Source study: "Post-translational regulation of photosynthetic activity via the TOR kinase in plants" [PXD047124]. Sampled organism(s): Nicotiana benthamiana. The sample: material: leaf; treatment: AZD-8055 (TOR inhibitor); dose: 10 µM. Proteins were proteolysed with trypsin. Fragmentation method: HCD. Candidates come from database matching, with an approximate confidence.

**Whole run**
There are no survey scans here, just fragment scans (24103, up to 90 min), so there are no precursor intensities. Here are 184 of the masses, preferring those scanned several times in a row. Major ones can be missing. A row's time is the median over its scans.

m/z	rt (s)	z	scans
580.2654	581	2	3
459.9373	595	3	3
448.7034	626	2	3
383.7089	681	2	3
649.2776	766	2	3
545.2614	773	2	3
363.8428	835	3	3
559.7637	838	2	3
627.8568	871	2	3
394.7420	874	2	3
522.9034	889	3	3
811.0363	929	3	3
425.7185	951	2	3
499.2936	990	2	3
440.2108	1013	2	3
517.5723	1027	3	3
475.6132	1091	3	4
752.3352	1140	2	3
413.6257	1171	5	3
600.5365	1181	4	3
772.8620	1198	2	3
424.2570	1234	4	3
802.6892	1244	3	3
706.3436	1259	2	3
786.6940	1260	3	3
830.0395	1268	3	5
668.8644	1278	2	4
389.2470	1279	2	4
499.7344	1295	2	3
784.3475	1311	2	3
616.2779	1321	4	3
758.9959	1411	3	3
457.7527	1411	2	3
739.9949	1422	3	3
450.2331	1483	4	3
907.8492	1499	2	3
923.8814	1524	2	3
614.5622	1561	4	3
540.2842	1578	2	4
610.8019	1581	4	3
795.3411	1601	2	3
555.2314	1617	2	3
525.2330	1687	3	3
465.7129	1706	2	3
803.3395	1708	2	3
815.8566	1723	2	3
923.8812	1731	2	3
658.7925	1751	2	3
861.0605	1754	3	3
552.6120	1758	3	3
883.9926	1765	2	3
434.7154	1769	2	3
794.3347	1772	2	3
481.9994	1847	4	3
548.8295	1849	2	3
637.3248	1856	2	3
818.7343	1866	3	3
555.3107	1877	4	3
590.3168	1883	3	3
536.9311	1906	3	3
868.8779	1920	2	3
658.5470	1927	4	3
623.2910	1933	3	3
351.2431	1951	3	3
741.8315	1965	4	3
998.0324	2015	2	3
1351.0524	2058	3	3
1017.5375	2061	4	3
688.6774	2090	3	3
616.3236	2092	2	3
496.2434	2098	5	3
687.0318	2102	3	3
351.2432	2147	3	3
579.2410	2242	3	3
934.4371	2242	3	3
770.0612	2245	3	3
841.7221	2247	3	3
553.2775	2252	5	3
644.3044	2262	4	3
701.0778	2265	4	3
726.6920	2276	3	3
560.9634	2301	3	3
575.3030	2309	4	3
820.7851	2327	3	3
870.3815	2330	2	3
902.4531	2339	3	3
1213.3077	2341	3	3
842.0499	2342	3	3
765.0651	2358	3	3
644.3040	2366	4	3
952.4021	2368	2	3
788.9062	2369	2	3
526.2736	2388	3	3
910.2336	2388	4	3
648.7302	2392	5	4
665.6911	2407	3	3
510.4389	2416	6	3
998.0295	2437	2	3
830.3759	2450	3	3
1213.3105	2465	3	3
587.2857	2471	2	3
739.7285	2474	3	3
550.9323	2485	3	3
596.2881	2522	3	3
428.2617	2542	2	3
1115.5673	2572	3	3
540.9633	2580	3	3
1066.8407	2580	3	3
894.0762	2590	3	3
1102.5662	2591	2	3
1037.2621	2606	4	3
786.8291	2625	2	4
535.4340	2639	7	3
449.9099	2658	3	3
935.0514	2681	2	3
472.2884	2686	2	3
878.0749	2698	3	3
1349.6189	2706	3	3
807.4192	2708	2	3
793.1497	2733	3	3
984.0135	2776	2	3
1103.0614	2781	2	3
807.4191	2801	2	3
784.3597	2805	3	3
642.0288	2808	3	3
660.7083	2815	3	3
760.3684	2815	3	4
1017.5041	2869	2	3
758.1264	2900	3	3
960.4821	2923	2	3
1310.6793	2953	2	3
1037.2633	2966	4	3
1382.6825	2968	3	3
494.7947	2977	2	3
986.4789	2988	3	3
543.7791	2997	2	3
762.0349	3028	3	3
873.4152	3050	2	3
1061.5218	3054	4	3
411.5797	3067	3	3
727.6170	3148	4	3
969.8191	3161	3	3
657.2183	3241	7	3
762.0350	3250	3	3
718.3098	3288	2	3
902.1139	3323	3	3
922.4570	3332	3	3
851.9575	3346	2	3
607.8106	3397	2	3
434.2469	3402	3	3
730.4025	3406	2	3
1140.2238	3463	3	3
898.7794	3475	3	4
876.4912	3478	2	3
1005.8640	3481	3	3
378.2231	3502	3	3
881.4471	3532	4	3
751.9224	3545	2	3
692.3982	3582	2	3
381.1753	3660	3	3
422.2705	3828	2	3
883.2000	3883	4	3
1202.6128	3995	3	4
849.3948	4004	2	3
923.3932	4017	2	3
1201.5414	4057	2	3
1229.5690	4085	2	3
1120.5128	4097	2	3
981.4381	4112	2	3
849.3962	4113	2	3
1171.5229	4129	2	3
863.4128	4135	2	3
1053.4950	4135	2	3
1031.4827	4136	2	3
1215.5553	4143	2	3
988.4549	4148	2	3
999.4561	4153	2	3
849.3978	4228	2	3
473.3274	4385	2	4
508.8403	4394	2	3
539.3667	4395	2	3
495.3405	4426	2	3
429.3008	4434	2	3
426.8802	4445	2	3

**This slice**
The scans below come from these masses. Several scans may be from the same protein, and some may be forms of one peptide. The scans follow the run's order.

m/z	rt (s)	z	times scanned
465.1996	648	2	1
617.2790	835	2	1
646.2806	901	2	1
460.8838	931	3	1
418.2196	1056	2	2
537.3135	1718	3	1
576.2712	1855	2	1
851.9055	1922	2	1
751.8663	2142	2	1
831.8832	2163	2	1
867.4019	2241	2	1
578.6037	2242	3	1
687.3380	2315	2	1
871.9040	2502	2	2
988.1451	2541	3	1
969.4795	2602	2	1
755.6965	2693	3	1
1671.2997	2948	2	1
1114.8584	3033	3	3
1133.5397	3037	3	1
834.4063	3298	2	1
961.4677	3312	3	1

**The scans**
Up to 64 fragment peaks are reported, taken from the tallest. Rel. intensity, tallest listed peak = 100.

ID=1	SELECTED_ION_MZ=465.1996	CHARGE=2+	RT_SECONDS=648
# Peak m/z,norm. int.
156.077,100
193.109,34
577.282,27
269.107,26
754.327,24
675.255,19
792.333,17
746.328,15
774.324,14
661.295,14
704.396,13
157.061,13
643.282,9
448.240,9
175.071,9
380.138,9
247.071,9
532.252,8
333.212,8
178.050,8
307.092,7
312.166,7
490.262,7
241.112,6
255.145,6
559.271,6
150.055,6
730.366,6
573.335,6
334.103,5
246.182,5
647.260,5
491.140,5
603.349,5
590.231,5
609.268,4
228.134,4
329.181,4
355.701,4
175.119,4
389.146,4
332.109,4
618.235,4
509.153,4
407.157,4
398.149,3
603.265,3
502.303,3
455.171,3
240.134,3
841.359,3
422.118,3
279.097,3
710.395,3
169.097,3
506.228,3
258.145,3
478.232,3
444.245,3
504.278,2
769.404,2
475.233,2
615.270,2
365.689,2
Ions assigned: 156.077 = y1 | 241.112 = a2 | 255.145 = y2 | 269.107 = b2 | 312.166 = y3 | 380.138 = b3-18 | 398.149 = b3 | 407.157 = int(EGYG) | 455.171 = b4 | 475.233 = y4 | 532.252 = y5 | 618.235 = b5 | 643.282 = y6-18 | 647.260 = a6 | 661.295 = y6 | 675.255 = b6 | 746.328 = a7 | 774.324 = b7 | 792.333 = y7
Interpretation: HMEGYGVH (0.99)
From: Catalase isozyme 1 (CAT-1, P49319, Nicotiana tabacum)

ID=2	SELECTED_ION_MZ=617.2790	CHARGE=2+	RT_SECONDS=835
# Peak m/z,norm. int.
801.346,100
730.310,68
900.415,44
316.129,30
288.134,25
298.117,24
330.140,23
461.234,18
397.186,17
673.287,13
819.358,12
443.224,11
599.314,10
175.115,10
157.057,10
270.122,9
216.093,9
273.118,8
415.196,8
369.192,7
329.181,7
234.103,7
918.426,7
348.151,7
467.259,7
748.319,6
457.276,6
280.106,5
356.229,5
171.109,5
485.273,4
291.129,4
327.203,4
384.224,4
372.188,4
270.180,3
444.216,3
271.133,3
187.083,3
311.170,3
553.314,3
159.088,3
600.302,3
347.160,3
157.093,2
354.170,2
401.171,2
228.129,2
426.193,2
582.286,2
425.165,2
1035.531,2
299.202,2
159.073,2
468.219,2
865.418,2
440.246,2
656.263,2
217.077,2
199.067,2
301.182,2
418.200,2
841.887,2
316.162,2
Ions assigned: none
Interpretation: unassigned

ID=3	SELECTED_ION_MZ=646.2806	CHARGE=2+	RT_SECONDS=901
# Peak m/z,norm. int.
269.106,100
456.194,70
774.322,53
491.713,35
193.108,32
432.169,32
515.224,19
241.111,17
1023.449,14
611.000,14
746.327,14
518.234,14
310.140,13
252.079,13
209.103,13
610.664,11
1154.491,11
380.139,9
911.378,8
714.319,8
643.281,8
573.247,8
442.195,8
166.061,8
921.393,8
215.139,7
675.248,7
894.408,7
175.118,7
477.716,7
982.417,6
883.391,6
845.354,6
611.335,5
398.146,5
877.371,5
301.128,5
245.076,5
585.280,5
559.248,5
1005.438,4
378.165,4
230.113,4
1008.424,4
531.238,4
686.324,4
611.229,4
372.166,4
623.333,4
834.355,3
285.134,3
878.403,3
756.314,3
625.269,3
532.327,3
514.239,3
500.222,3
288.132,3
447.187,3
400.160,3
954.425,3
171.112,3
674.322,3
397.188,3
Compared with scan 1, this peptide measures about 362.16 Da heavier. The peaks in common include scan 1's b2, b3, b6 and b7. Shifted by that mass: scan 1's y1 to 518.234 (y4 here), y3 to 674.322 (y6 here), y5 to 894.408 (y8 here), y6 to 1023.449 (y9 here), y7 to 1154.491 (y10 here).
Ions assigned: 209.103 = int(HA) | 241.111 = a2 | 269.106 = b2 | 310.140 = y2 | 372.166 = int(HAY) | 380.139 = b3-18 | 398.146 = b3 | 447.187 = b8-18(2+) | 456.194 = b8(2+) | 491.713 = b9(2+) | 500.222 = y4-18 | 518.234 = y4 | 573.247 = b10(2+) | 674.322 = y6 | 675.248 = b6 | 746.327 = a7 | 756.314 = b7-18 | 774.322 = b7 | 883.391 = a8 | 894.408 = y8 | 911.378 = b8 | 954.425 = a9 | 982.417 = b9 | 1005.438 = y9-18 | 1023.449 = y9 | 1154.491 = y10
Interpretation: HMEGYGVHAYQ (0.99)
From: Catalase isozyme 1 (CAT-1, P49319, Nicotiana tabacum)

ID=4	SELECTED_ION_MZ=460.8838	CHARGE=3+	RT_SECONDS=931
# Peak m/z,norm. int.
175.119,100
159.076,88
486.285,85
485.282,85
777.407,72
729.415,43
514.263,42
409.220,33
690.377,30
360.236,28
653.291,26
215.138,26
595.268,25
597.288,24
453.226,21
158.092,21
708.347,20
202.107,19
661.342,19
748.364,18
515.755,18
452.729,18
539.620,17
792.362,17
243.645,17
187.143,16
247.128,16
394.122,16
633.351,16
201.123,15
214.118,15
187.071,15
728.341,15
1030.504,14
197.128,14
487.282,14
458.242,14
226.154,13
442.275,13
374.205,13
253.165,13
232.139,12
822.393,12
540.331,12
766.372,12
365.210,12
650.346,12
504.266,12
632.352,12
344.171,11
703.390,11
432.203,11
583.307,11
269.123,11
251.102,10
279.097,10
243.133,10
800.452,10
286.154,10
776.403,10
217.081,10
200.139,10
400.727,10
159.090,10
Ions assigned: 159.076 = a2 | 187.071 = b2 | 344.171 = y9(3+) | 365.210 = y6(2+) | 400.727 = y7(2+) | 458.242 = y8(2+) | 504.266 = y4 | 515.755 = y9(2+) | 597.288 = y10(2+) | 729.415 = y6 | 800.452 = y7 | 1030.504 = y9
Interpretation: DAYDDAPKELDK at M+1 (0.99)
From: Histone-lysine N-methyltransferase 2D-like (LOC104239556, A0A1U7XSC3, Nicotiana sylvestris)

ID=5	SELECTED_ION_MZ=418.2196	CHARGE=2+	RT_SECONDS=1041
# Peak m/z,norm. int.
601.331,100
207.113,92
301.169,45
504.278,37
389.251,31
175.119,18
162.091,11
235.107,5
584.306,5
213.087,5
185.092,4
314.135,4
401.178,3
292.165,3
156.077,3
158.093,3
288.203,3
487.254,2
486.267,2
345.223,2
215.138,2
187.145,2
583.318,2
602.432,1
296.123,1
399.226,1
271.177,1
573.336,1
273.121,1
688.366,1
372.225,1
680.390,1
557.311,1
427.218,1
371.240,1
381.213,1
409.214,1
Ions assigned: 158.093 = y1-17 | 175.119 = y1 | 185.092 = int(PD-28) | 187.145 = int(TI-28) | 207.113 = a2 | 213.087 = int(PD) | 215.138 = int(TI) | 235.107 = b2 | 271.177 = y2-17 | 288.203 = y2 | 292.165 = y5-18(2+) | 296.123 = int(PDT-18) | 301.169 = y5(2+) | 314.135 = int(PDT) | 371.240 = y3-18 | 372.225 = y3-17 | 389.251 = y3 | 409.214 = prec-18(2+) | 427.218 = int(PDTI) | 486.267 = y4-18 | 487.254 = y4-17 | 504.278 = y4 | 583.318 = y5-18 | 584.306 = y5-17 | 601.331 = y5
Interpretation: SFPDTIR (0.98)
From: Catalase isozyme 1 (CAT-1, P49319, Nicotiana tabacum)

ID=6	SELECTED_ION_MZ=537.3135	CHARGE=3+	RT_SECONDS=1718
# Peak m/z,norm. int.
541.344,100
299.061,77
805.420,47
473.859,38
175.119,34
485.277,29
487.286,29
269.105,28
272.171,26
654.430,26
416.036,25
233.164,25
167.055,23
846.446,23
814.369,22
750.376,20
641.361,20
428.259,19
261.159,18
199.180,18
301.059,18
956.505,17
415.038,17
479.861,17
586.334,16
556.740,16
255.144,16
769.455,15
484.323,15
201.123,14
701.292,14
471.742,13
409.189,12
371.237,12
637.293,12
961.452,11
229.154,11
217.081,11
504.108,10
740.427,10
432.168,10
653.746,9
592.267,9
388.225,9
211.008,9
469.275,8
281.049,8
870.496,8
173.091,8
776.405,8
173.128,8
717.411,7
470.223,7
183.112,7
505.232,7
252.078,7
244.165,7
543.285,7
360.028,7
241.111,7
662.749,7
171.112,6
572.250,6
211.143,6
Ions assigned: 175.119 = y1 | 255.144 = y2-17 | 272.171 = y2 | 371.237 = y3 | 469.275 = b5-18 | 470.223 = int(PGVTD) | 484.323 = y4 | 487.286 = b5 | 541.344 = y5 | 641.361 = b7 | 654.430 = y6 | 740.427 = b8 | 769.455 = y7 | 870.496 = y8 | 956.505 = b10
Interpretation: GTTKVPGVTDLGLVPR (0.99)
From: Glyoxysomal fatty acid beta-oxidation multifunctional protein MFP-a (LOC104220198, A0A1U7VWJ8, Nicotiana sylvestris)

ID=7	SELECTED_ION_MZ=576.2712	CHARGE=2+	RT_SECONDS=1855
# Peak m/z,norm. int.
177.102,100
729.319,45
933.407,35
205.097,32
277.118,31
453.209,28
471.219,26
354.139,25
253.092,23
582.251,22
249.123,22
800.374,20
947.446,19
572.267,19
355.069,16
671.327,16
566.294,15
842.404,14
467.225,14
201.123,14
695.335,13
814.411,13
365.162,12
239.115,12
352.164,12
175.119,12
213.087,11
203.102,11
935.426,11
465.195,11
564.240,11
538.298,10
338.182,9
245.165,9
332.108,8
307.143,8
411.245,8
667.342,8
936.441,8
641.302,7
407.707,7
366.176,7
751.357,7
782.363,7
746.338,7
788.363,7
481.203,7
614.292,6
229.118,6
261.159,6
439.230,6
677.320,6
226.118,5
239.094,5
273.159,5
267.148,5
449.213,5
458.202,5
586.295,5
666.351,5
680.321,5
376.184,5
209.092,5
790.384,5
Ions assigned: 177.102 = a2 | 201.123 = y2-18 | 205.097 = b2 | 338.182 = int(VTH) | 352.164 = b3 | 354.139 = int(THD) | 366.176 = int(HDI) | 376.184 = int(FEV) | 453.209 = y4-18 | 458.202 = b8-18(2+) | 467.225 = int(EVTH) | 471.219 = y4 | 481.203 = b4 | 572.267 = y5 | 671.327 = y6 | 782.363 = y7-18 | 800.374 = y7 | 933.407 = b8 | 947.446 = y8
Interpretation: GFFEVTHDIS (0.99)
From: Catalase isozyme 1 (CAT-1, P49319, Nicotiana tabacum)

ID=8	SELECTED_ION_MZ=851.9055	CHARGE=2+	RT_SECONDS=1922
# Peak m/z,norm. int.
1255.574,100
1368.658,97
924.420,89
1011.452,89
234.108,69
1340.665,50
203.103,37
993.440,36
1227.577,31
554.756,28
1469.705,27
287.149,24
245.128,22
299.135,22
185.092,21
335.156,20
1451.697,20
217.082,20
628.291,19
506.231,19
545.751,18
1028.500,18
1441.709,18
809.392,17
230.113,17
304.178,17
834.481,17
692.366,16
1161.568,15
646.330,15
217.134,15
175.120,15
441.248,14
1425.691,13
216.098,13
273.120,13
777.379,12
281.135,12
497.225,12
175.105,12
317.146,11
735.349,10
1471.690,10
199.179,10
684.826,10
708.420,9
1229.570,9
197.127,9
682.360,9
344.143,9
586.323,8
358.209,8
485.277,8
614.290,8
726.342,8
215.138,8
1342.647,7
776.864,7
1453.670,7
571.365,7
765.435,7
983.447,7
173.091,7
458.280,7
Ions assigned: 185.092 = int(PS) | 197.127 = int(LT-18) | 203.103 = int(TT) | 215.138 = int(LT) | 216.098 = y2-18 | 217.082 = y2-17 | 217.134 = int(PF-28) | 234.108 = y2 | 245.128 = int(PF) | 287.149 = b2-17 | 304.178 = b2 | 317.146 = y3-18 | 335.156 = y3 | 358.209 = int(PFL) | 497.225 = b9-18(2+) | 506.231 = b9(2+) | 545.751 = b10-18(2+) | 554.756 = b10(2+) | 628.291 = b11(2+) | 646.330 = b6 | 684.826 = b12(2+) | 692.366 = y6 | 735.349 = b13(2+) | 809.392 = b7 | 924.420 = b8 | 993.440 = b9-18 | 1011.452 = b9 | 1227.577 = a11 | 1255.574 = b11 | 1340.665 = a12 | 1368.658 = b12 | 1441.709 = a13 | 1451.697 = b13-18 | 1469.705 = b13
Interpretation: FRPSSAYDSPFLTTN (0.99)
From: Catalase isozyme 1 (CAT-1, P49319, Nicotiana tabacum)

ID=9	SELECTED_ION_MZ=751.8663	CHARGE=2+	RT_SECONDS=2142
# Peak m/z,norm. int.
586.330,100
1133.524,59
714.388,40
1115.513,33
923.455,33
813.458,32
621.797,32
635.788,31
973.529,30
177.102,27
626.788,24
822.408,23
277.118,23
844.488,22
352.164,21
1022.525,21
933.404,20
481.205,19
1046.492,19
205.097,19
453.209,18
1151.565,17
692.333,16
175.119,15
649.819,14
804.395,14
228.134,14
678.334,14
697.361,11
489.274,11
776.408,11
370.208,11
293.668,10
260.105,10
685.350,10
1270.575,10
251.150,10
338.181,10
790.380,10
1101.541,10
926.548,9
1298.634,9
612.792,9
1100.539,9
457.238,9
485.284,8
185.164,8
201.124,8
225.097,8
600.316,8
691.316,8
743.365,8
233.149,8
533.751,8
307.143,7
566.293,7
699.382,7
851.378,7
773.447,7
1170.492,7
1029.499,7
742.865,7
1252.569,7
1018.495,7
Against scan 7, the neutral mass is about 351.19 Da heavier. The peaks in common include scan 7's b2, b3, b4 and b8. Shifted by that mass: scan 7's y4 to 822.408 (y7 here), y5 to 923.455 (y8 here), y6 to 1022.525 (y9 here), y7 to 1151.565 (y10 here), y8 to 1298.634 (y11 here).
Ions assigned: 177.102 = a2 | 201.124 = int(VT) | 205.097 = b2 | 225.097 = int(SH) | 233.149 = y2 | 251.150 = int(HL) | 277.118 = int(FE) | 338.181 = int(VTH) | 352.164 = b3 | 370.208 = y3 | 453.209 = a4 | 457.238 = y4 | 481.205 = b4 | 626.788 = b11-18(2+) | 635.788 = b11(2+) | 649.819 = y11(2+) | 685.350 = y6 | 692.333 = b12(2+) | 742.865 = prec-18(2+) | 743.365 = prec-18(2+) iso1 | 804.395 = y7-18 | 822.408 = y7 | 923.455 = y8 | 933.404 = b8 | 1018.495 = a9 | 1022.525 = y9 | 1046.492 = b9 | 1115.513 = b10-18 | 1133.524 = b10 | 1151.565 = y10 | 1252.569 = b11-18 | 1270.575 = b11 | 1298.634 = y11
Interpretation: GFFEVTHDISHLT (0.99)
From: Catalase isozyme 1 (CAT-1, P49319, Nicotiana tabacum)

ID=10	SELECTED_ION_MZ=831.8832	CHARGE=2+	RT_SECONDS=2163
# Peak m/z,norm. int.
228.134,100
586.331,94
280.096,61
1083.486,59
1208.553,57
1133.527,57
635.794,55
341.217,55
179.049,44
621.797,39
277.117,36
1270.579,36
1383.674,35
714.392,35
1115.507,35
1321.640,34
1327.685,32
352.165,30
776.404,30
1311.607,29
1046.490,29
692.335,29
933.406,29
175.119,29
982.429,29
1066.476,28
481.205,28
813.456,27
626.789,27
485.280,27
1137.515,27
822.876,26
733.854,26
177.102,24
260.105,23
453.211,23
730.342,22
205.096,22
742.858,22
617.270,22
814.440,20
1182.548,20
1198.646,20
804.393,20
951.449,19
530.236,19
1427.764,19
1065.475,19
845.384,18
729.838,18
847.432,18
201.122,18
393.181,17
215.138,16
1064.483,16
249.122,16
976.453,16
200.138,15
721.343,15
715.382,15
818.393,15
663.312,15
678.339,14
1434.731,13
Compared with scan 9, this peptide measures about 160.03 Da heavier. The peaks in common include scan 9's b3, b4, b8, b9, b10, b11, b11(2+) and b12(2+). Moved by the same mass: scan 9's y2 to 393.181 (y3 here), y3 to 530.236 (y4 here), y4 to 617.270 (y5 here), y6 to 845.384 (y7 here), y7 to 982.429 (y8 here).
Ions assigned: 177.102 = a2 | 179.049 = y1 | 201.122 = int(VT) | 205.096 = b2 | 215.138 = int(LT) | 249.122 = int(FE-28) | 277.117 = int(FE) | 280.096 = y2 | 352.165 = b3 | 393.181 = y3 | 453.211 = a4 | 481.205 = b4 | 530.236 = y4 | 617.270 = y5 | 626.789 = b11-18(2+) | 635.794 = b11(2+) | 663.312 = b6-18 | 692.335 = b12(2+) | 729.838 = y12(2+) | 730.342 = y6 | 733.854 = b13-18(2+) | 742.858 = b13(2+) | 818.393 = b7 | 822.876 = prec-18(2+) | 845.384 = y7 | 933.406 = b8 | 982.429 = y8 | 1046.490 = b9 | 1065.475 = y9-18 | 1083.486 = y9 | 1115.507 = b10-18 | 1133.527 = b10 | 1182.548 = y10 | 1270.579 = b11 | 1311.607 = y11 | 1383.674 = b12
Interpretation: GFFEVTHDISHLTC(+57.02) (0.99)
From: Catalase isozyme 1 (CAT-1, P49319, Nicotiana tabacum)

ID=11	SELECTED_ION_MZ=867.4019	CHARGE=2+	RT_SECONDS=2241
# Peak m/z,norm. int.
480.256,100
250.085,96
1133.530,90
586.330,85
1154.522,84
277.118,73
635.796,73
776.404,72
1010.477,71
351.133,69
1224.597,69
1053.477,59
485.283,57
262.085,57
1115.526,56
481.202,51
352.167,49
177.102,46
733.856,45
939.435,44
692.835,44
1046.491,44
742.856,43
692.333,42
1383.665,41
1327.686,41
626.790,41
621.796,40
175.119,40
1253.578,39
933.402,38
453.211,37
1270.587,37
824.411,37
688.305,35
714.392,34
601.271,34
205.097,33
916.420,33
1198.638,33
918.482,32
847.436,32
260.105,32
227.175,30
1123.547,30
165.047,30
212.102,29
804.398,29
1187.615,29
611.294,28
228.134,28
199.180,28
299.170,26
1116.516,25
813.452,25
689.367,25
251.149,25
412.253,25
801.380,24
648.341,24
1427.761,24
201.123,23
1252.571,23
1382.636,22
Relative to scan 10, this peptide measures about 71.04 Da heavier. The peaks in common include scan 10's b8, b9, b10, b11, b11(2+), b12, b12(2+) and b13(2+). Shifted by that mass: scan 10's y1 to 250.085 (y2 here), y2 to 351.133 (y3 here), y4 to 601.271 (y5 here), y5 to 688.305 (y6 here), y6 to 801.380 (y7 here).
Ions assigned: 177.102 = a2 | 201.123 = int(VT) | 205.097 = b2 | 250.085 = y2 | 251.149 = int(HL) | 262.085 = int(TC(+57.02)) | 277.118 = int(FE) | 351.133 = y3 | 352.167 = b3 | 453.211 = a4 | 481.202 = b4 | 601.271 = y5 | 626.790 = b11-18(2+) | 635.796 = b11(2+) | 688.305 = y6 | 692.333 = b12(2+) | 692.835 = b12(2+) iso1 | 733.856 = b13-18(2+) | 742.856 = b13(2+) | 801.380 = y7 | 916.420 = y8 | 933.402 = b8 | 1046.491 = b9 | 1053.477 = y9 | 1115.526 = b10-18 | 1133.530 = b10 | 1154.522 = y10 | 1252.571 = b11-18 | 1253.578 = y11 | 1270.587 = b11 | 1382.636 = y12 | 1383.665 = b12
Interpretation: GFFEVTHDISHLTC(+57.02)A (0.99)
From: Catalase isozyme 1 (CAT-1, P49319, Nicotiana tabacum)

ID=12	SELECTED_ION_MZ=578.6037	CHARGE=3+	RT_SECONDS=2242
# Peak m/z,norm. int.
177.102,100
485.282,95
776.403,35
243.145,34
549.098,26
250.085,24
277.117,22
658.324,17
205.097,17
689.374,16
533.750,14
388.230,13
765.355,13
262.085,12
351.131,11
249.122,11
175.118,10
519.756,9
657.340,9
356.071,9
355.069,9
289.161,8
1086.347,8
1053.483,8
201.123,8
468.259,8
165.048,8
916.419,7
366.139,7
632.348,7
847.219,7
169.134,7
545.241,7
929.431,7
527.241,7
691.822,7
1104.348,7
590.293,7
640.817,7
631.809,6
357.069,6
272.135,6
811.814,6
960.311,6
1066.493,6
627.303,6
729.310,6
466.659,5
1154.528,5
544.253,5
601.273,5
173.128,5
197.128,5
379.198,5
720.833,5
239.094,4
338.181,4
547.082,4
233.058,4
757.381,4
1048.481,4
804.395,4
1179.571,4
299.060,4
Same neutral mass as scan 11, at another charge and at about the same time. The peaks in common include that scan's b2, y2, y3, y5, y8, y9 and y10.
Ions assigned: 177.102 = a2 | 205.097 = b2 | 250.085 = y2 | 338.181 = int(VTH) | 351.131 = y3 | 527.241 = y9(2+) | 601.273 = y5 | 627.303 = y11(2+) | 691.822 = y12(2+) | 765.355 = y13(2+) | 916.419 = y8 | 1053.483 = y9 | 1154.528 = y10
Interpretation: GFFEVTHDISHLTC(+57.02)A (0.99)
From: Catalase isozyme 1 (CAT-1, P49319, Nicotiana tabacum)

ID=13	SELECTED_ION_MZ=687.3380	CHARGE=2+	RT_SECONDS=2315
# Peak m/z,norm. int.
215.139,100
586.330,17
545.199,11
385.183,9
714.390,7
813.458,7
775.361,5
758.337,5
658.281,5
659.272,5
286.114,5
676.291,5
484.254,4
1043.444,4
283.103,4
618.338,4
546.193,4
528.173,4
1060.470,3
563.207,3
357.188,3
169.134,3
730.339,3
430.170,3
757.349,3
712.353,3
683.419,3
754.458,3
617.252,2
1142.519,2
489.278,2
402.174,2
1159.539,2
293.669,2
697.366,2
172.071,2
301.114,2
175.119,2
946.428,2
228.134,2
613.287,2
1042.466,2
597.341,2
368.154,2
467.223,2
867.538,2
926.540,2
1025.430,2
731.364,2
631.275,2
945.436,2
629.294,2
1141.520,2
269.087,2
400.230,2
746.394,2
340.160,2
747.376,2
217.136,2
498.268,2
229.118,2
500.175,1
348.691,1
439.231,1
Ions assigned: 172.071 = int(GN) | 215.139 = y2 | 229.118 = int(DL) | 283.103 = b3-18 | 286.114 = int(GNN) | 301.114 = b3 | 385.183 = int(VGNN) | 430.170 = b4-18 | 545.199 = b5-18 | 563.207 = b5 | 658.281 = b6-18 | 659.272 = b6-17 | 676.291 = b6 | 757.349 = b7-18 | 758.337 = b7-17 | 775.361 = b7 | 946.428 = b9 | 1042.466 = b10-18 | 1043.444 = b10-17 | 1060.470 = b10 | 1141.520 = b11-18 | 1142.519 = b11-17 | 1159.539 = b11
Interpretation: EGNFDLVGNNVPV (0.99)
From: Catalase isozyme 1 (CAT-1, P49319, Nicotiana tabacum)

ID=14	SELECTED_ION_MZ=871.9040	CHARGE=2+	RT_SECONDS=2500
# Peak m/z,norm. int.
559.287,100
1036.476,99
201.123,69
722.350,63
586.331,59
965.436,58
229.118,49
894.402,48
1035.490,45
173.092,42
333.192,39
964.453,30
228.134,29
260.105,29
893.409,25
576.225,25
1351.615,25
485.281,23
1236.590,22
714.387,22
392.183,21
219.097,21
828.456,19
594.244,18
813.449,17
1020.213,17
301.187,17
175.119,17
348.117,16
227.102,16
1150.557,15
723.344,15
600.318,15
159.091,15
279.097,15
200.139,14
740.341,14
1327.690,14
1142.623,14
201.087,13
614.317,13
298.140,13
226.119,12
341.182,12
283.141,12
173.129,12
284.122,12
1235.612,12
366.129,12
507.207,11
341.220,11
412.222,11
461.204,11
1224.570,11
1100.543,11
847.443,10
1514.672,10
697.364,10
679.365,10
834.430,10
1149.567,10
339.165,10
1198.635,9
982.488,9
Ions assigned: 159.091 = W immonium | 201.123 = a2 | 227.102 = int(PE) | 229.118 = b2 | 279.097 = int(YD) | 333.192 = y2 | 348.117 = int(YDS-18) | 366.129 = int(YDS) | 392.183 = b3 | 507.207 = b4 | 559.287 = y4 | 576.225 = b5-18 | 594.244 = b5 | 722.350 = y5 | 894.402 = y7 | 965.436 = y8 | 1036.476 = y9 | 1149.567 = y10 | 1236.590 = y11 | 1351.615 = y12 | 1514.672 = y13
Interpretation: DLYDSIAAGN(+0.98)YPEWK (0.95)
From: Catalase isozyme 1 (CAT-1, P49319, Nicotiana tabacum)

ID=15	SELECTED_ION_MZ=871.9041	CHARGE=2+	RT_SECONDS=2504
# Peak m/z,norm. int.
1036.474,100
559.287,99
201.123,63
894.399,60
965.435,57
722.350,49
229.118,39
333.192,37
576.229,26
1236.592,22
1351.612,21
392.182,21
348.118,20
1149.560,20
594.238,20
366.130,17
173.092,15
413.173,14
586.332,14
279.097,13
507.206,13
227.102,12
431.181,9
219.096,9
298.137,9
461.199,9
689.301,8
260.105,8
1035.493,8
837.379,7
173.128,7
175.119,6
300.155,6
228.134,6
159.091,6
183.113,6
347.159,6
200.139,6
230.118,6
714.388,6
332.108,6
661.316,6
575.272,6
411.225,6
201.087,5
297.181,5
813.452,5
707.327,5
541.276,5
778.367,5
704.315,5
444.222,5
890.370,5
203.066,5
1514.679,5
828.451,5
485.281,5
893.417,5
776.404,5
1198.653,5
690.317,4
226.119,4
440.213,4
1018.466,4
The same precursor as scan 14 and at about the same time. The peaks in common include that scan's y5, y7, y8, y9, y10, y11, y12 and y13.
Ions assigned: 159.091 = W immonium | 201.123 = a2 | 203.066 = int(DS) | 227.102 = int(PE) | 229.118 = b2 | 279.097 = int(YD) | 333.192 = y2 | 348.118 = int(YDS-18) | 366.130 = int(YDS) | 392.182 = b3 | 444.222 = y3-18 | 507.206 = b4 | 541.276 = y4-18 | 559.287 = y4 | 576.229 = b5-18 | 594.238 = b5 | 707.327 = b6 | 722.350 = y5 | 778.367 = b7 | 837.379 = y6 | 894.399 = y7 | 965.435 = y8 | 1018.466 = y9-18 | 1036.474 = y9 | 1149.560 = y10 | 1236.592 = y11 | 1351.612 = y12 | 1514.679 = y13
Interpretation: DLYDSIAAGN(+0.98)YPEWK (0.99)
From: Catalase isozyme 1 (CAT-1, P49319, Nicotiana tabacum)

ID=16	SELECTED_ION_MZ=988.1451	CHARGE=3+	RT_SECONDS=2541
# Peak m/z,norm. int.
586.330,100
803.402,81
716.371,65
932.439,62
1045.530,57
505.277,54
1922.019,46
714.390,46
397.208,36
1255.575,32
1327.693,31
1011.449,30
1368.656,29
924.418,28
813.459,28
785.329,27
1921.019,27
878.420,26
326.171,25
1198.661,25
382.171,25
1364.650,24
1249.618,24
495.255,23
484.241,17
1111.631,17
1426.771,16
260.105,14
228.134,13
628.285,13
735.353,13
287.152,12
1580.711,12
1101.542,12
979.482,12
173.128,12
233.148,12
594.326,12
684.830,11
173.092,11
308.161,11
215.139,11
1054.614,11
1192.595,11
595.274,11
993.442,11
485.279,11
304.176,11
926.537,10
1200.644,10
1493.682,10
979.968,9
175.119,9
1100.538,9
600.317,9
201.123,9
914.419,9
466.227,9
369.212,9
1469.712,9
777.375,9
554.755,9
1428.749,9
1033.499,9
Against scan 8, this peptide measures about 1259.62 Da heavier. The peaks in common include scan 8's b9, b10(2+), b11, b11(2+), b12, b12(2+), b13 and b13(2+).
Ions assigned: 215.139 = y2-18 | 233.148 = y2 | 287.152 = b2-17 | 304.176 = b2 | 554.755 = b10(2+) | 628.285 = b11(2+) | 684.830 = b12(2+) | 735.353 = b13(2+) | 878.420 = b16(2+) | 924.418 = b8 | 993.442 = b9-18 | 1011.449 = b9 | 1033.499 = b20(2+) | 1255.575 = b11 | 1368.656 = b12 | 1469.712 = b13
Interpretation: FRPSSAYDSPFLTTNAGGPVYNNVSSLT (0.90)
From: Catalase isozyme 1 (CAT-1, P49319, Nicotiana tabacum)

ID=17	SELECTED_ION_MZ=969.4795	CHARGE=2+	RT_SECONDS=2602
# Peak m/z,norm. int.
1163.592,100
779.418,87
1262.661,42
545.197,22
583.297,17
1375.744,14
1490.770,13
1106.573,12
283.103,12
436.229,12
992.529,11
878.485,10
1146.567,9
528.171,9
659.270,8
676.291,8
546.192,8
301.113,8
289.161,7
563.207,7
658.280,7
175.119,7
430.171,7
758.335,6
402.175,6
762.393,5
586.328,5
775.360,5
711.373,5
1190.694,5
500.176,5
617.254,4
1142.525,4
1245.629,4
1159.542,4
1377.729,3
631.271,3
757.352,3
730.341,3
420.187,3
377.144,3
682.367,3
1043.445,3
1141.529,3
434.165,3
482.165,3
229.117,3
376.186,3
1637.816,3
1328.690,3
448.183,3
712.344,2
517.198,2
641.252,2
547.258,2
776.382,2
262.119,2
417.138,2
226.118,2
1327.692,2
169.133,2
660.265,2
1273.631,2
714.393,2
Relative to scan 13, the neutral mass is about 564.28 Da heavier. The peaks in common include scan 13's b3, b5, b6, b7 and b11. Moved by the same mass: scan 13's y2 to 779.418 (y6 here).
Ions assigned: 175.119 = y1 | 229.117 = int(DL) | 262.119 = int(NF) | 283.103 = b3-18 | 289.161 = y2 | 301.113 = b3 | 376.186 = int(FDL) | 377.144 = int(NFD) | 420.187 = a4 | 430.171 = b4-18 | 434.165 = int(GNFD) | 436.229 = y3 | 448.183 = b4 | 545.197 = b5-18 | 563.207 = b5 | 583.297 = y4 | 658.280 = b6-18 | 659.270 = b6-17 | 676.291 = b6 | 682.367 = y5 | 757.352 = b7-18 | 758.335 = b7-17 | 762.393 = y6-17 | 775.360 = b7 | 779.418 = y6 | 878.485 = y7 | 992.529 = y8 | 1043.445 = b10-17 | 1106.573 = y9 | 1141.529 = b11-18 | 1142.525 = b11-18 iso1 | 1146.567 = y10-17 | 1159.542 = b11 | 1163.592 = y10 | 1245.629 = y11-17 | 1262.661 = y11 | 1375.744 = y12 | 1490.770 = y13
Interpretation: EGNFDLVGNNVPVFFNR (0.99)
From: Catalase isozyme 1 (CAT-1, P49319, Nicotiana tabacum)

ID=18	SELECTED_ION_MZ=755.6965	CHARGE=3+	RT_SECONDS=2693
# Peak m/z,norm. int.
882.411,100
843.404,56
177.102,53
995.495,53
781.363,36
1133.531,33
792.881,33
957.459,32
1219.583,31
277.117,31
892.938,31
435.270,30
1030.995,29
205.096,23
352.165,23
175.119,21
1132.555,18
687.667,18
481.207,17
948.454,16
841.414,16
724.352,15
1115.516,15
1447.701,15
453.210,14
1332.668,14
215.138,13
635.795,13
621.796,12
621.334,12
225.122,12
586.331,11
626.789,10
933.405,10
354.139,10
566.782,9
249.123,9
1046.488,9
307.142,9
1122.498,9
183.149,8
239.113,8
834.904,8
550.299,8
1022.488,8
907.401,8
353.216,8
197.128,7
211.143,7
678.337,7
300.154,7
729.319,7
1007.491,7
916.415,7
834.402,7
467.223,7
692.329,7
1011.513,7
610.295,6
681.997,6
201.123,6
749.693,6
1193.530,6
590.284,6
Compared with scan 12, this peptide measures about 531.28 Da heavier. Recurring here: scan 12's b2. Moved by the same mass, divided by the ion's charge: that scan's y2 to 781.363 (y6 here), y3 to 882.411 (y7 here), y5 to 1132.555 (y9 here), y8 to 1447.701 (y12 here), y9(2+) to 792.881 (y13(2+) here).
Ions assigned: 175.119 = y1 | 177.102 = a2 | 197.128 = int(LT-18) | 201.123 = int(VT) | 205.096 = b2 | 215.138 = int(LT) | 239.113 = int(TH) | 249.123 = int(FE-28) | 277.117 = int(FE) | 352.165 = b3 | 354.139 = int(THD) | 435.270 = y3 | 453.210 = a4 | 467.223 = int(EVTH) | 481.207 = b4 | 550.299 = y4 | 566.782 = y9(2+) | 610.295 = y10(2+) | 621.334 = y5 | 626.789 = b11-18(2+) | 635.795 = b11(2+) | 687.667 = y17(3+) | 692.329 = b12(2+) | 724.352 = y12(2+) | 749.693 = prec-18(3+) | 781.363 = y6 | 792.881 = y13(2+) | 834.402 = y14-18(2+) | 834.904 = y14-18(2+) iso1 | 843.404 = y14(2+) | 882.411 = y7 | 892.938 = y15(2+) | 933.405 = b8 | 948.454 = y16-18(2+) | 957.459 = y16(2+) | 995.495 = y8 | 1022.488 = y17-17(2+) | 1030.995 = y17(2+) | 1046.488 = b9 | 1115.516 = b10-18 | 1132.555 = y9 | 1133.531 = b10 | 1219.583 = y10 | 1332.668 = y11 | 1447.701 = y12
Interpretation: GFFEVTHDISHLTC(+57.02)ADFLR (0.99)
From: Catalase isozyme 1 (CAT-1, P49319, Nicotiana tabacum)

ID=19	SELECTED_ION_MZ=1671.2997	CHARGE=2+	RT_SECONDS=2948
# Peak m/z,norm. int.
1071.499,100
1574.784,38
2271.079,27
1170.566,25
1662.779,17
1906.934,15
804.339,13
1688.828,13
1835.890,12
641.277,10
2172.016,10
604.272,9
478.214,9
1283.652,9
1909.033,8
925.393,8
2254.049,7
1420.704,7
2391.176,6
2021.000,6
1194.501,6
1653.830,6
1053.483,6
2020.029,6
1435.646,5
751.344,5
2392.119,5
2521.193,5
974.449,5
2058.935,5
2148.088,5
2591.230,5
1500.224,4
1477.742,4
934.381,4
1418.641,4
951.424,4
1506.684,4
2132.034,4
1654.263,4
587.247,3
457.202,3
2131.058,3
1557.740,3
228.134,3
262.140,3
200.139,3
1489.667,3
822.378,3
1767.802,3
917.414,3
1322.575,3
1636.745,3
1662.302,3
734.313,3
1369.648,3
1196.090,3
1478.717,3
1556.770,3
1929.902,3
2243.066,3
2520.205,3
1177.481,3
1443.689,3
Ions assigned: 200.139 = a2 | 228.134 = b2 | 262.140 = y2 | 457.202 = b4 | 478.214 = y4 | 587.247 = b5-17 | 604.272 = b5 | 641.277 = y5 | 734.313 = b6-17 | 751.344 = b6 | 804.339 = y6 | 822.378 = b7 | 917.414 = y7 | 934.381 = b8-17 | 951.424 = b8 | 974.449 = y8 | 1053.483 = y9-18 | 1071.499 = y9 | 1170.566 = y10 | 1177.481 = b10-17 | 1194.501 = b10 | 1196.090 = y21(2+) | 1283.652 = y11 | 1322.575 = b11 | 1369.648 = y24(2+) | 1418.641 = b12-17 | 1420.704 = y12 | 1435.646 = b12 | 1477.742 = y13 | 1489.667 = b13-17 | 1500.224 = y26(2+) | 1506.684 = b13 | 1556.770 = y14-18 | 1557.740 = y27(2+) | 1574.784 = y14 | 1636.745 = b14-17 | 1662.302 = prec-18(2+) | 1662.779 = prec-17(2+) | 1688.828 = y15 | 1767.802 = b15 | 1835.890 = y16 | 1906.934 = y17 | 2020.029 = y18 | 2058.935 = b18 | 2131.058 = y19-17 | 2148.088 = y19 | 2172.016 = b19 | 2254.049 = b20-17 | 2271.079 = b20 | 2391.176 = y21 | 2520.205 = y22 | 2521.193 = b23-17 | 2591.230 = y23
Interpretation: NIDNFFAENEQLAFNPGHIVPGLYYSEDK (0.99)
From: Catalase isozyme 1 (CAT-1, P49319, Nicotiana tabacum)

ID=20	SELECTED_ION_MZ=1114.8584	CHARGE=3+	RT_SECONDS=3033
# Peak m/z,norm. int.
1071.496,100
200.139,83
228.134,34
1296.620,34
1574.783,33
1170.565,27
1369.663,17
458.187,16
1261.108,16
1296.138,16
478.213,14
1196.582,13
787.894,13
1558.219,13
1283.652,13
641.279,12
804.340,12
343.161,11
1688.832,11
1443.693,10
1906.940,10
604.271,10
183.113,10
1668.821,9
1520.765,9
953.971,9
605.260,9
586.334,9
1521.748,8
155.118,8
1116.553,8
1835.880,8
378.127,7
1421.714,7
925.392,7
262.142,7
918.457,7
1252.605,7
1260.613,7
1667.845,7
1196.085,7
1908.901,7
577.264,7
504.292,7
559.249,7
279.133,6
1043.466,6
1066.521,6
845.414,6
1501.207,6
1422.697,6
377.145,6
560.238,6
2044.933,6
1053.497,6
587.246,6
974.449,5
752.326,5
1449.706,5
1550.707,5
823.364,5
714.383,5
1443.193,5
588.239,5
Compared with scan 19, this peptide measures about 0.97 Da heavier. Shared peaks include scan 19's y10, y11, y14, y15, y16, y17, y21(2+) and y24(2+). Moved by the same mass, divided by the ion's charge: that scan's b6 to 752.326, b7 to 823.364, y27(2+) to 1558.219.
Ions assigned: 200.139 = a2 | 228.134 = b2 | 262.142 = y2 | 343.161 = b3 | 378.127 = int(DN(+0.98)F) | 458.187 = b4 | 478.213 = y4 | 504.292 = int(PGHIV) | 577.264 = a5 | 587.246 = b5-18 | 588.239 = b5-17 | 605.260 = b5 | 641.279 = y5 | 752.326 = b6 | 787.894 = y14(2+) | 804.340 = y6 | 823.364 = b7 | 918.457 = y16(2+) | 953.971 = y17(2+) | 974.449 = y8 | 1053.497 = y9-18 | 1071.496 = y9 | 1170.565 = y10 | 1196.085 = y21(2+) | 1196.582 = y21(2+) iso1 | 1260.613 = y22(2+) | 1261.108 = b23-18(2+) | 1283.652 = y11 | 1296.138 = y23(2+) | 1369.663 = y24(2+) | 1443.193 = y25(2+) | 1443.693 = y25(2+) iso1 | 1558.219 = y27(2+) | 1574.783 = y14 | 1688.832 = y15 | 1835.880 = y16 | 1906.940 = y17
Interpretation: NIDN(+0.98)FFAENEQLAFNPGHIVPGLYYSEDK (0.99)
From: Catalase isozyme 1 (CAT-1, P49319, Nicotiana tabacum)

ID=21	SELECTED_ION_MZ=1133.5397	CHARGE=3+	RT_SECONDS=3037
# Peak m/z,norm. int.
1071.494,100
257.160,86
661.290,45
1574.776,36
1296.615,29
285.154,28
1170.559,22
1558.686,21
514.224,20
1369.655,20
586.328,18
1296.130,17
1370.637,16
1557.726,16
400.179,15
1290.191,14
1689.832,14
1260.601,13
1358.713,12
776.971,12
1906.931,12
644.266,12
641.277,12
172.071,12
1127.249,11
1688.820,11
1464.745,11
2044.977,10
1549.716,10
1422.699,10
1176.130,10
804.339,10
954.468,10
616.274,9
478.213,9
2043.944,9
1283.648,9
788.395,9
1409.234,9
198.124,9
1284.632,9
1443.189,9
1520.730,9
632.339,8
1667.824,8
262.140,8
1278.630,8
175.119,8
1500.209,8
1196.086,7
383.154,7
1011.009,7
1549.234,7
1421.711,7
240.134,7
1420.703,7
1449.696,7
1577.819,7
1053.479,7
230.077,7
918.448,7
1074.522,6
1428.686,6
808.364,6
Against scan 19, this peptide measures about 57.01 Da heavier. Shared peaks include scan 19's y12, y14, y15, y17, y21(2+), y24(2+), y26(2+) and y27(2+). Moved by the same mass: scan 19's b2 to 285.154, b4 to 514.224, b5 to 661.290, b6 to 808.364.
Ions assigned: 172.071 = b1 | 230.077 = int(DN) | 257.160 = a2 | 262.140 = y2 | 285.154 = b2 | 383.154 = b3-17 | 400.179 = b3 | 478.213 = y4 | 514.224 = b4 | 641.277 = y5 | 644.266 = b5-17 | 661.290 = b5 | 804.339 = y6 | 808.364 = b6 | 918.448 = y16(2+) | 1053.479 = y9-18 | 1071.494 = y9 | 1170.559 = y10 | 1196.086 = y21(2+) | 1260.601 = y22(2+) | 1283.648 = y11 | 1296.130 = y23(2+) | 1369.655 = y24(2+) | 1420.703 = y12 | 1421.711 = y12 iso1 | 1443.189 = y25(2+) | 1500.209 = y26(2+) | 1557.726 = y27(2+) | 1574.776 = y14 | 1688.820 = y15 | 1689.832 = y15 iso1 | 1906.931 = y17
Interpretation: (+57.02)-NIDNFFAENEQLAFNPGHIVPGLYYSEDK (0.90)
From: Catalase isozyme 1 (CAT-1, P49319, Nicotiana tabacum)

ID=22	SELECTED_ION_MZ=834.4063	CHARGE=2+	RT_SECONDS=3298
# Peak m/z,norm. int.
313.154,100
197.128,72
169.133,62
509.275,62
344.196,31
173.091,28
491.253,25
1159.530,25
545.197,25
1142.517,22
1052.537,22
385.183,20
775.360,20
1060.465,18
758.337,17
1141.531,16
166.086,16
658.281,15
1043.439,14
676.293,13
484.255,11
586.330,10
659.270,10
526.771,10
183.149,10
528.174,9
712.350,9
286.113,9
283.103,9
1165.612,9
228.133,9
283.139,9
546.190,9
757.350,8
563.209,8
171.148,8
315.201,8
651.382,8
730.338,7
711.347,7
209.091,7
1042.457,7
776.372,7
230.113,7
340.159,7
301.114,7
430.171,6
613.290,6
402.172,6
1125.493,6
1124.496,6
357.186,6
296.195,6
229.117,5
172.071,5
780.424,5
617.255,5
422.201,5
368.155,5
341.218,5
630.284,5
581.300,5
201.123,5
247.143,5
Against scan 17, the neutral mass is about 270.15 Da lighter. Recurring here: that scan's b3, b5, b6, b7 and b11. Moved by the same mass: scan 17's y3 to 166.086 (y1 here), y4 to 313.154 (y2 here), y6 to 509.275 (y4 here).
Ions assigned: 166.086 = y1 | 169.133 = int(VP-28) | 172.071 = int(GN) | 197.128 = int(VP) | 201.123 = int(DL-28) | 229.117 = int(DL) | 247.143 = int(VF) | 283.103 = b3-18 | 286.113 = int(GNN) | 296.195 = int(VPV) | 301.114 = b3 | 313.154 = y2 | 344.196 = int(PVF) | 385.183 = int(VGNN) | 430.171 = b4-18 | 509.275 = y4 | 545.197 = b5-18 | 563.209 = b5 | 658.281 = b6-18 | 659.270 = b6-17 | 676.293 = b6 | 757.350 = b7-18 | 758.337 = b7-17 | 775.360 = b7 | 1042.457 = b10-18 | 1043.439 = b10-17 | 1060.465 = b10 | 1141.531 = b11-18 | 1142.517 = b11-17 | 1159.530 = b11
Interpretation: EGNFDLVGNNVPVFF (0.99)
From: Catalase isozyme 1 (CAT-1, P49319, Nicotiana tabacum)

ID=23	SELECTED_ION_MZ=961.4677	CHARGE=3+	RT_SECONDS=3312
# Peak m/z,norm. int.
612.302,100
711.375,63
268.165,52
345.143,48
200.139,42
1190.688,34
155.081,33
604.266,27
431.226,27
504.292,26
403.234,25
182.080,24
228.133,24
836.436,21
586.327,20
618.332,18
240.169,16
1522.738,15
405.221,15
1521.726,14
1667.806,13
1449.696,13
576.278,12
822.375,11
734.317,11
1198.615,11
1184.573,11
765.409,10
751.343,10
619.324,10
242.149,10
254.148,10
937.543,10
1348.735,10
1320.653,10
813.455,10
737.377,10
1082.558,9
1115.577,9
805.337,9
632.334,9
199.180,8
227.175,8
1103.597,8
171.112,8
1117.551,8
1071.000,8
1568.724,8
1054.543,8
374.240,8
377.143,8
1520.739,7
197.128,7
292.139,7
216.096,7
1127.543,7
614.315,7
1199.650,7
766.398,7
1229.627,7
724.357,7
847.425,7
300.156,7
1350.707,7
Relative to scan 19, this peptide measures about 459.20 Da lighter. The peaks in common include scan 19's b2, b5, b6 and b7. Moved by the same mass: that scan's y6 to 345.143 (y2 here), y9 to 612.302 (y5 here), y10 to 711.375 (y6 here), y14 to 1115.577 (y10 here), y15 to 1229.627 (y11 here).
Ions assigned: 155.081 = int(PG) | 171.112 = int(GL) | 182.080 = y1 | 197.128 = int(VP) | 200.139 = a2 | 228.133 = b2 | 242.149 = int(QL) | 254.148 = int(VPG) | 268.165 = int(PGL) | 292.139 = int(PGH) | 345.143 = y2 | 377.143 = int(DNF) | 405.221 = int(PGHI) | 431.226 = int(PGLY) | 504.292 = int(PGHIV) | 576.278 = a5 | 604.266 = b5 | 612.302 = y5 | 711.375 = y6 | 734.317 = b6-17 | 751.343 = b6 | 822.375 = b7 | 836.436 = y15-17(2+) | 1115.577 = y10 | 1184.573 = b21(2+) | 1229.627 = y11
Interpretation: NIDNFFAENEQLAFNPGHIVPGLYY (0.90)
From: Catalase isozyme 1 (CAT-1, P49319, Nicotiana tabacum)

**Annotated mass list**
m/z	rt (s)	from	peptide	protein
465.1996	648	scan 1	HMEGYGVH	CAT-1
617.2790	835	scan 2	unlabelled	-
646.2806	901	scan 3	HMEGYGVHAYQ	CAT-1
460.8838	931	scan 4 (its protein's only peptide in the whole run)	DAYDDAPKELDK at M+1	Histone-lysine N-methyltransferase 2D-like (A0A1U7XSC3) (rests on one peptide)
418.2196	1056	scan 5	SFPDTIR	CAT-1
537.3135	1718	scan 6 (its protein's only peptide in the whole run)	GTTKVPGVTDLGLVPR	Glyoxysomal fatty acid beta-oxidation multifunctional protein MFP-a (A0A1U7VWJ8) (rests on one peptide)
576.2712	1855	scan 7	GFFEVTHDIS	CAT-1
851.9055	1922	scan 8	FRPSSAYDSPFLTTN	CAT-1
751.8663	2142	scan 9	GFFEVTHDISHLT	CAT-1
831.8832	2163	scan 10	GFFEVTHDISHLTC(+57.02)	CAT-1
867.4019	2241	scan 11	GFFEVTHDISHLTC(+57.02)A	CAT-1
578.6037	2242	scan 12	GFFEVTHDISHLTC(+57.02)A	CAT-1
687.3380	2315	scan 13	EGNFDLVGNNVPV	CAT-1
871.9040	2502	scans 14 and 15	DLYDSIAAGN(+0.98)YPEWK	CAT-1
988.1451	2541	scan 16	FRPSSAYDSPFLTTNAGGPVYNNVSSLT	CAT-1
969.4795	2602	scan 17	EGNFDLVGNNVPVFFNR	CAT-1
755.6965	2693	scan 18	GFFEVTHDISHLTC(+57.02)ADFLR	CAT-1
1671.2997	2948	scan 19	NIDNFFAENEQLAFNPGHIVPGLYYSEDK	CAT-1
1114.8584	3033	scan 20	NIDN(+0.98)FFAENEQLAFNPGHIVPGLYYSEDK	CAT-1
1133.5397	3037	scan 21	(+57.02)-NIDNFFAENEQLAFNPGHIVPGLYYSEDK	CAT-1
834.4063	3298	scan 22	EGNFDLVGNNVPVFF	CAT-1
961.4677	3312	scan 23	NIDNFFAENEQLAFNPGHIVPGLYY	CAT-1

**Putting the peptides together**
- Scans 1, 3, 5, 7, 8, 9, 10, 11, 12, 13, 14, 15, 16, 17, 18, 19, 20, 21, 22 and 23: 16 peptides of Catalase isozyme 1 (CAT-1, P49319, Nicotiana tabacum). These scans cover residues 6-33, 73-91, 130-146, 150-156, 201-211, 254-268 and 311-339 of its 492 residues.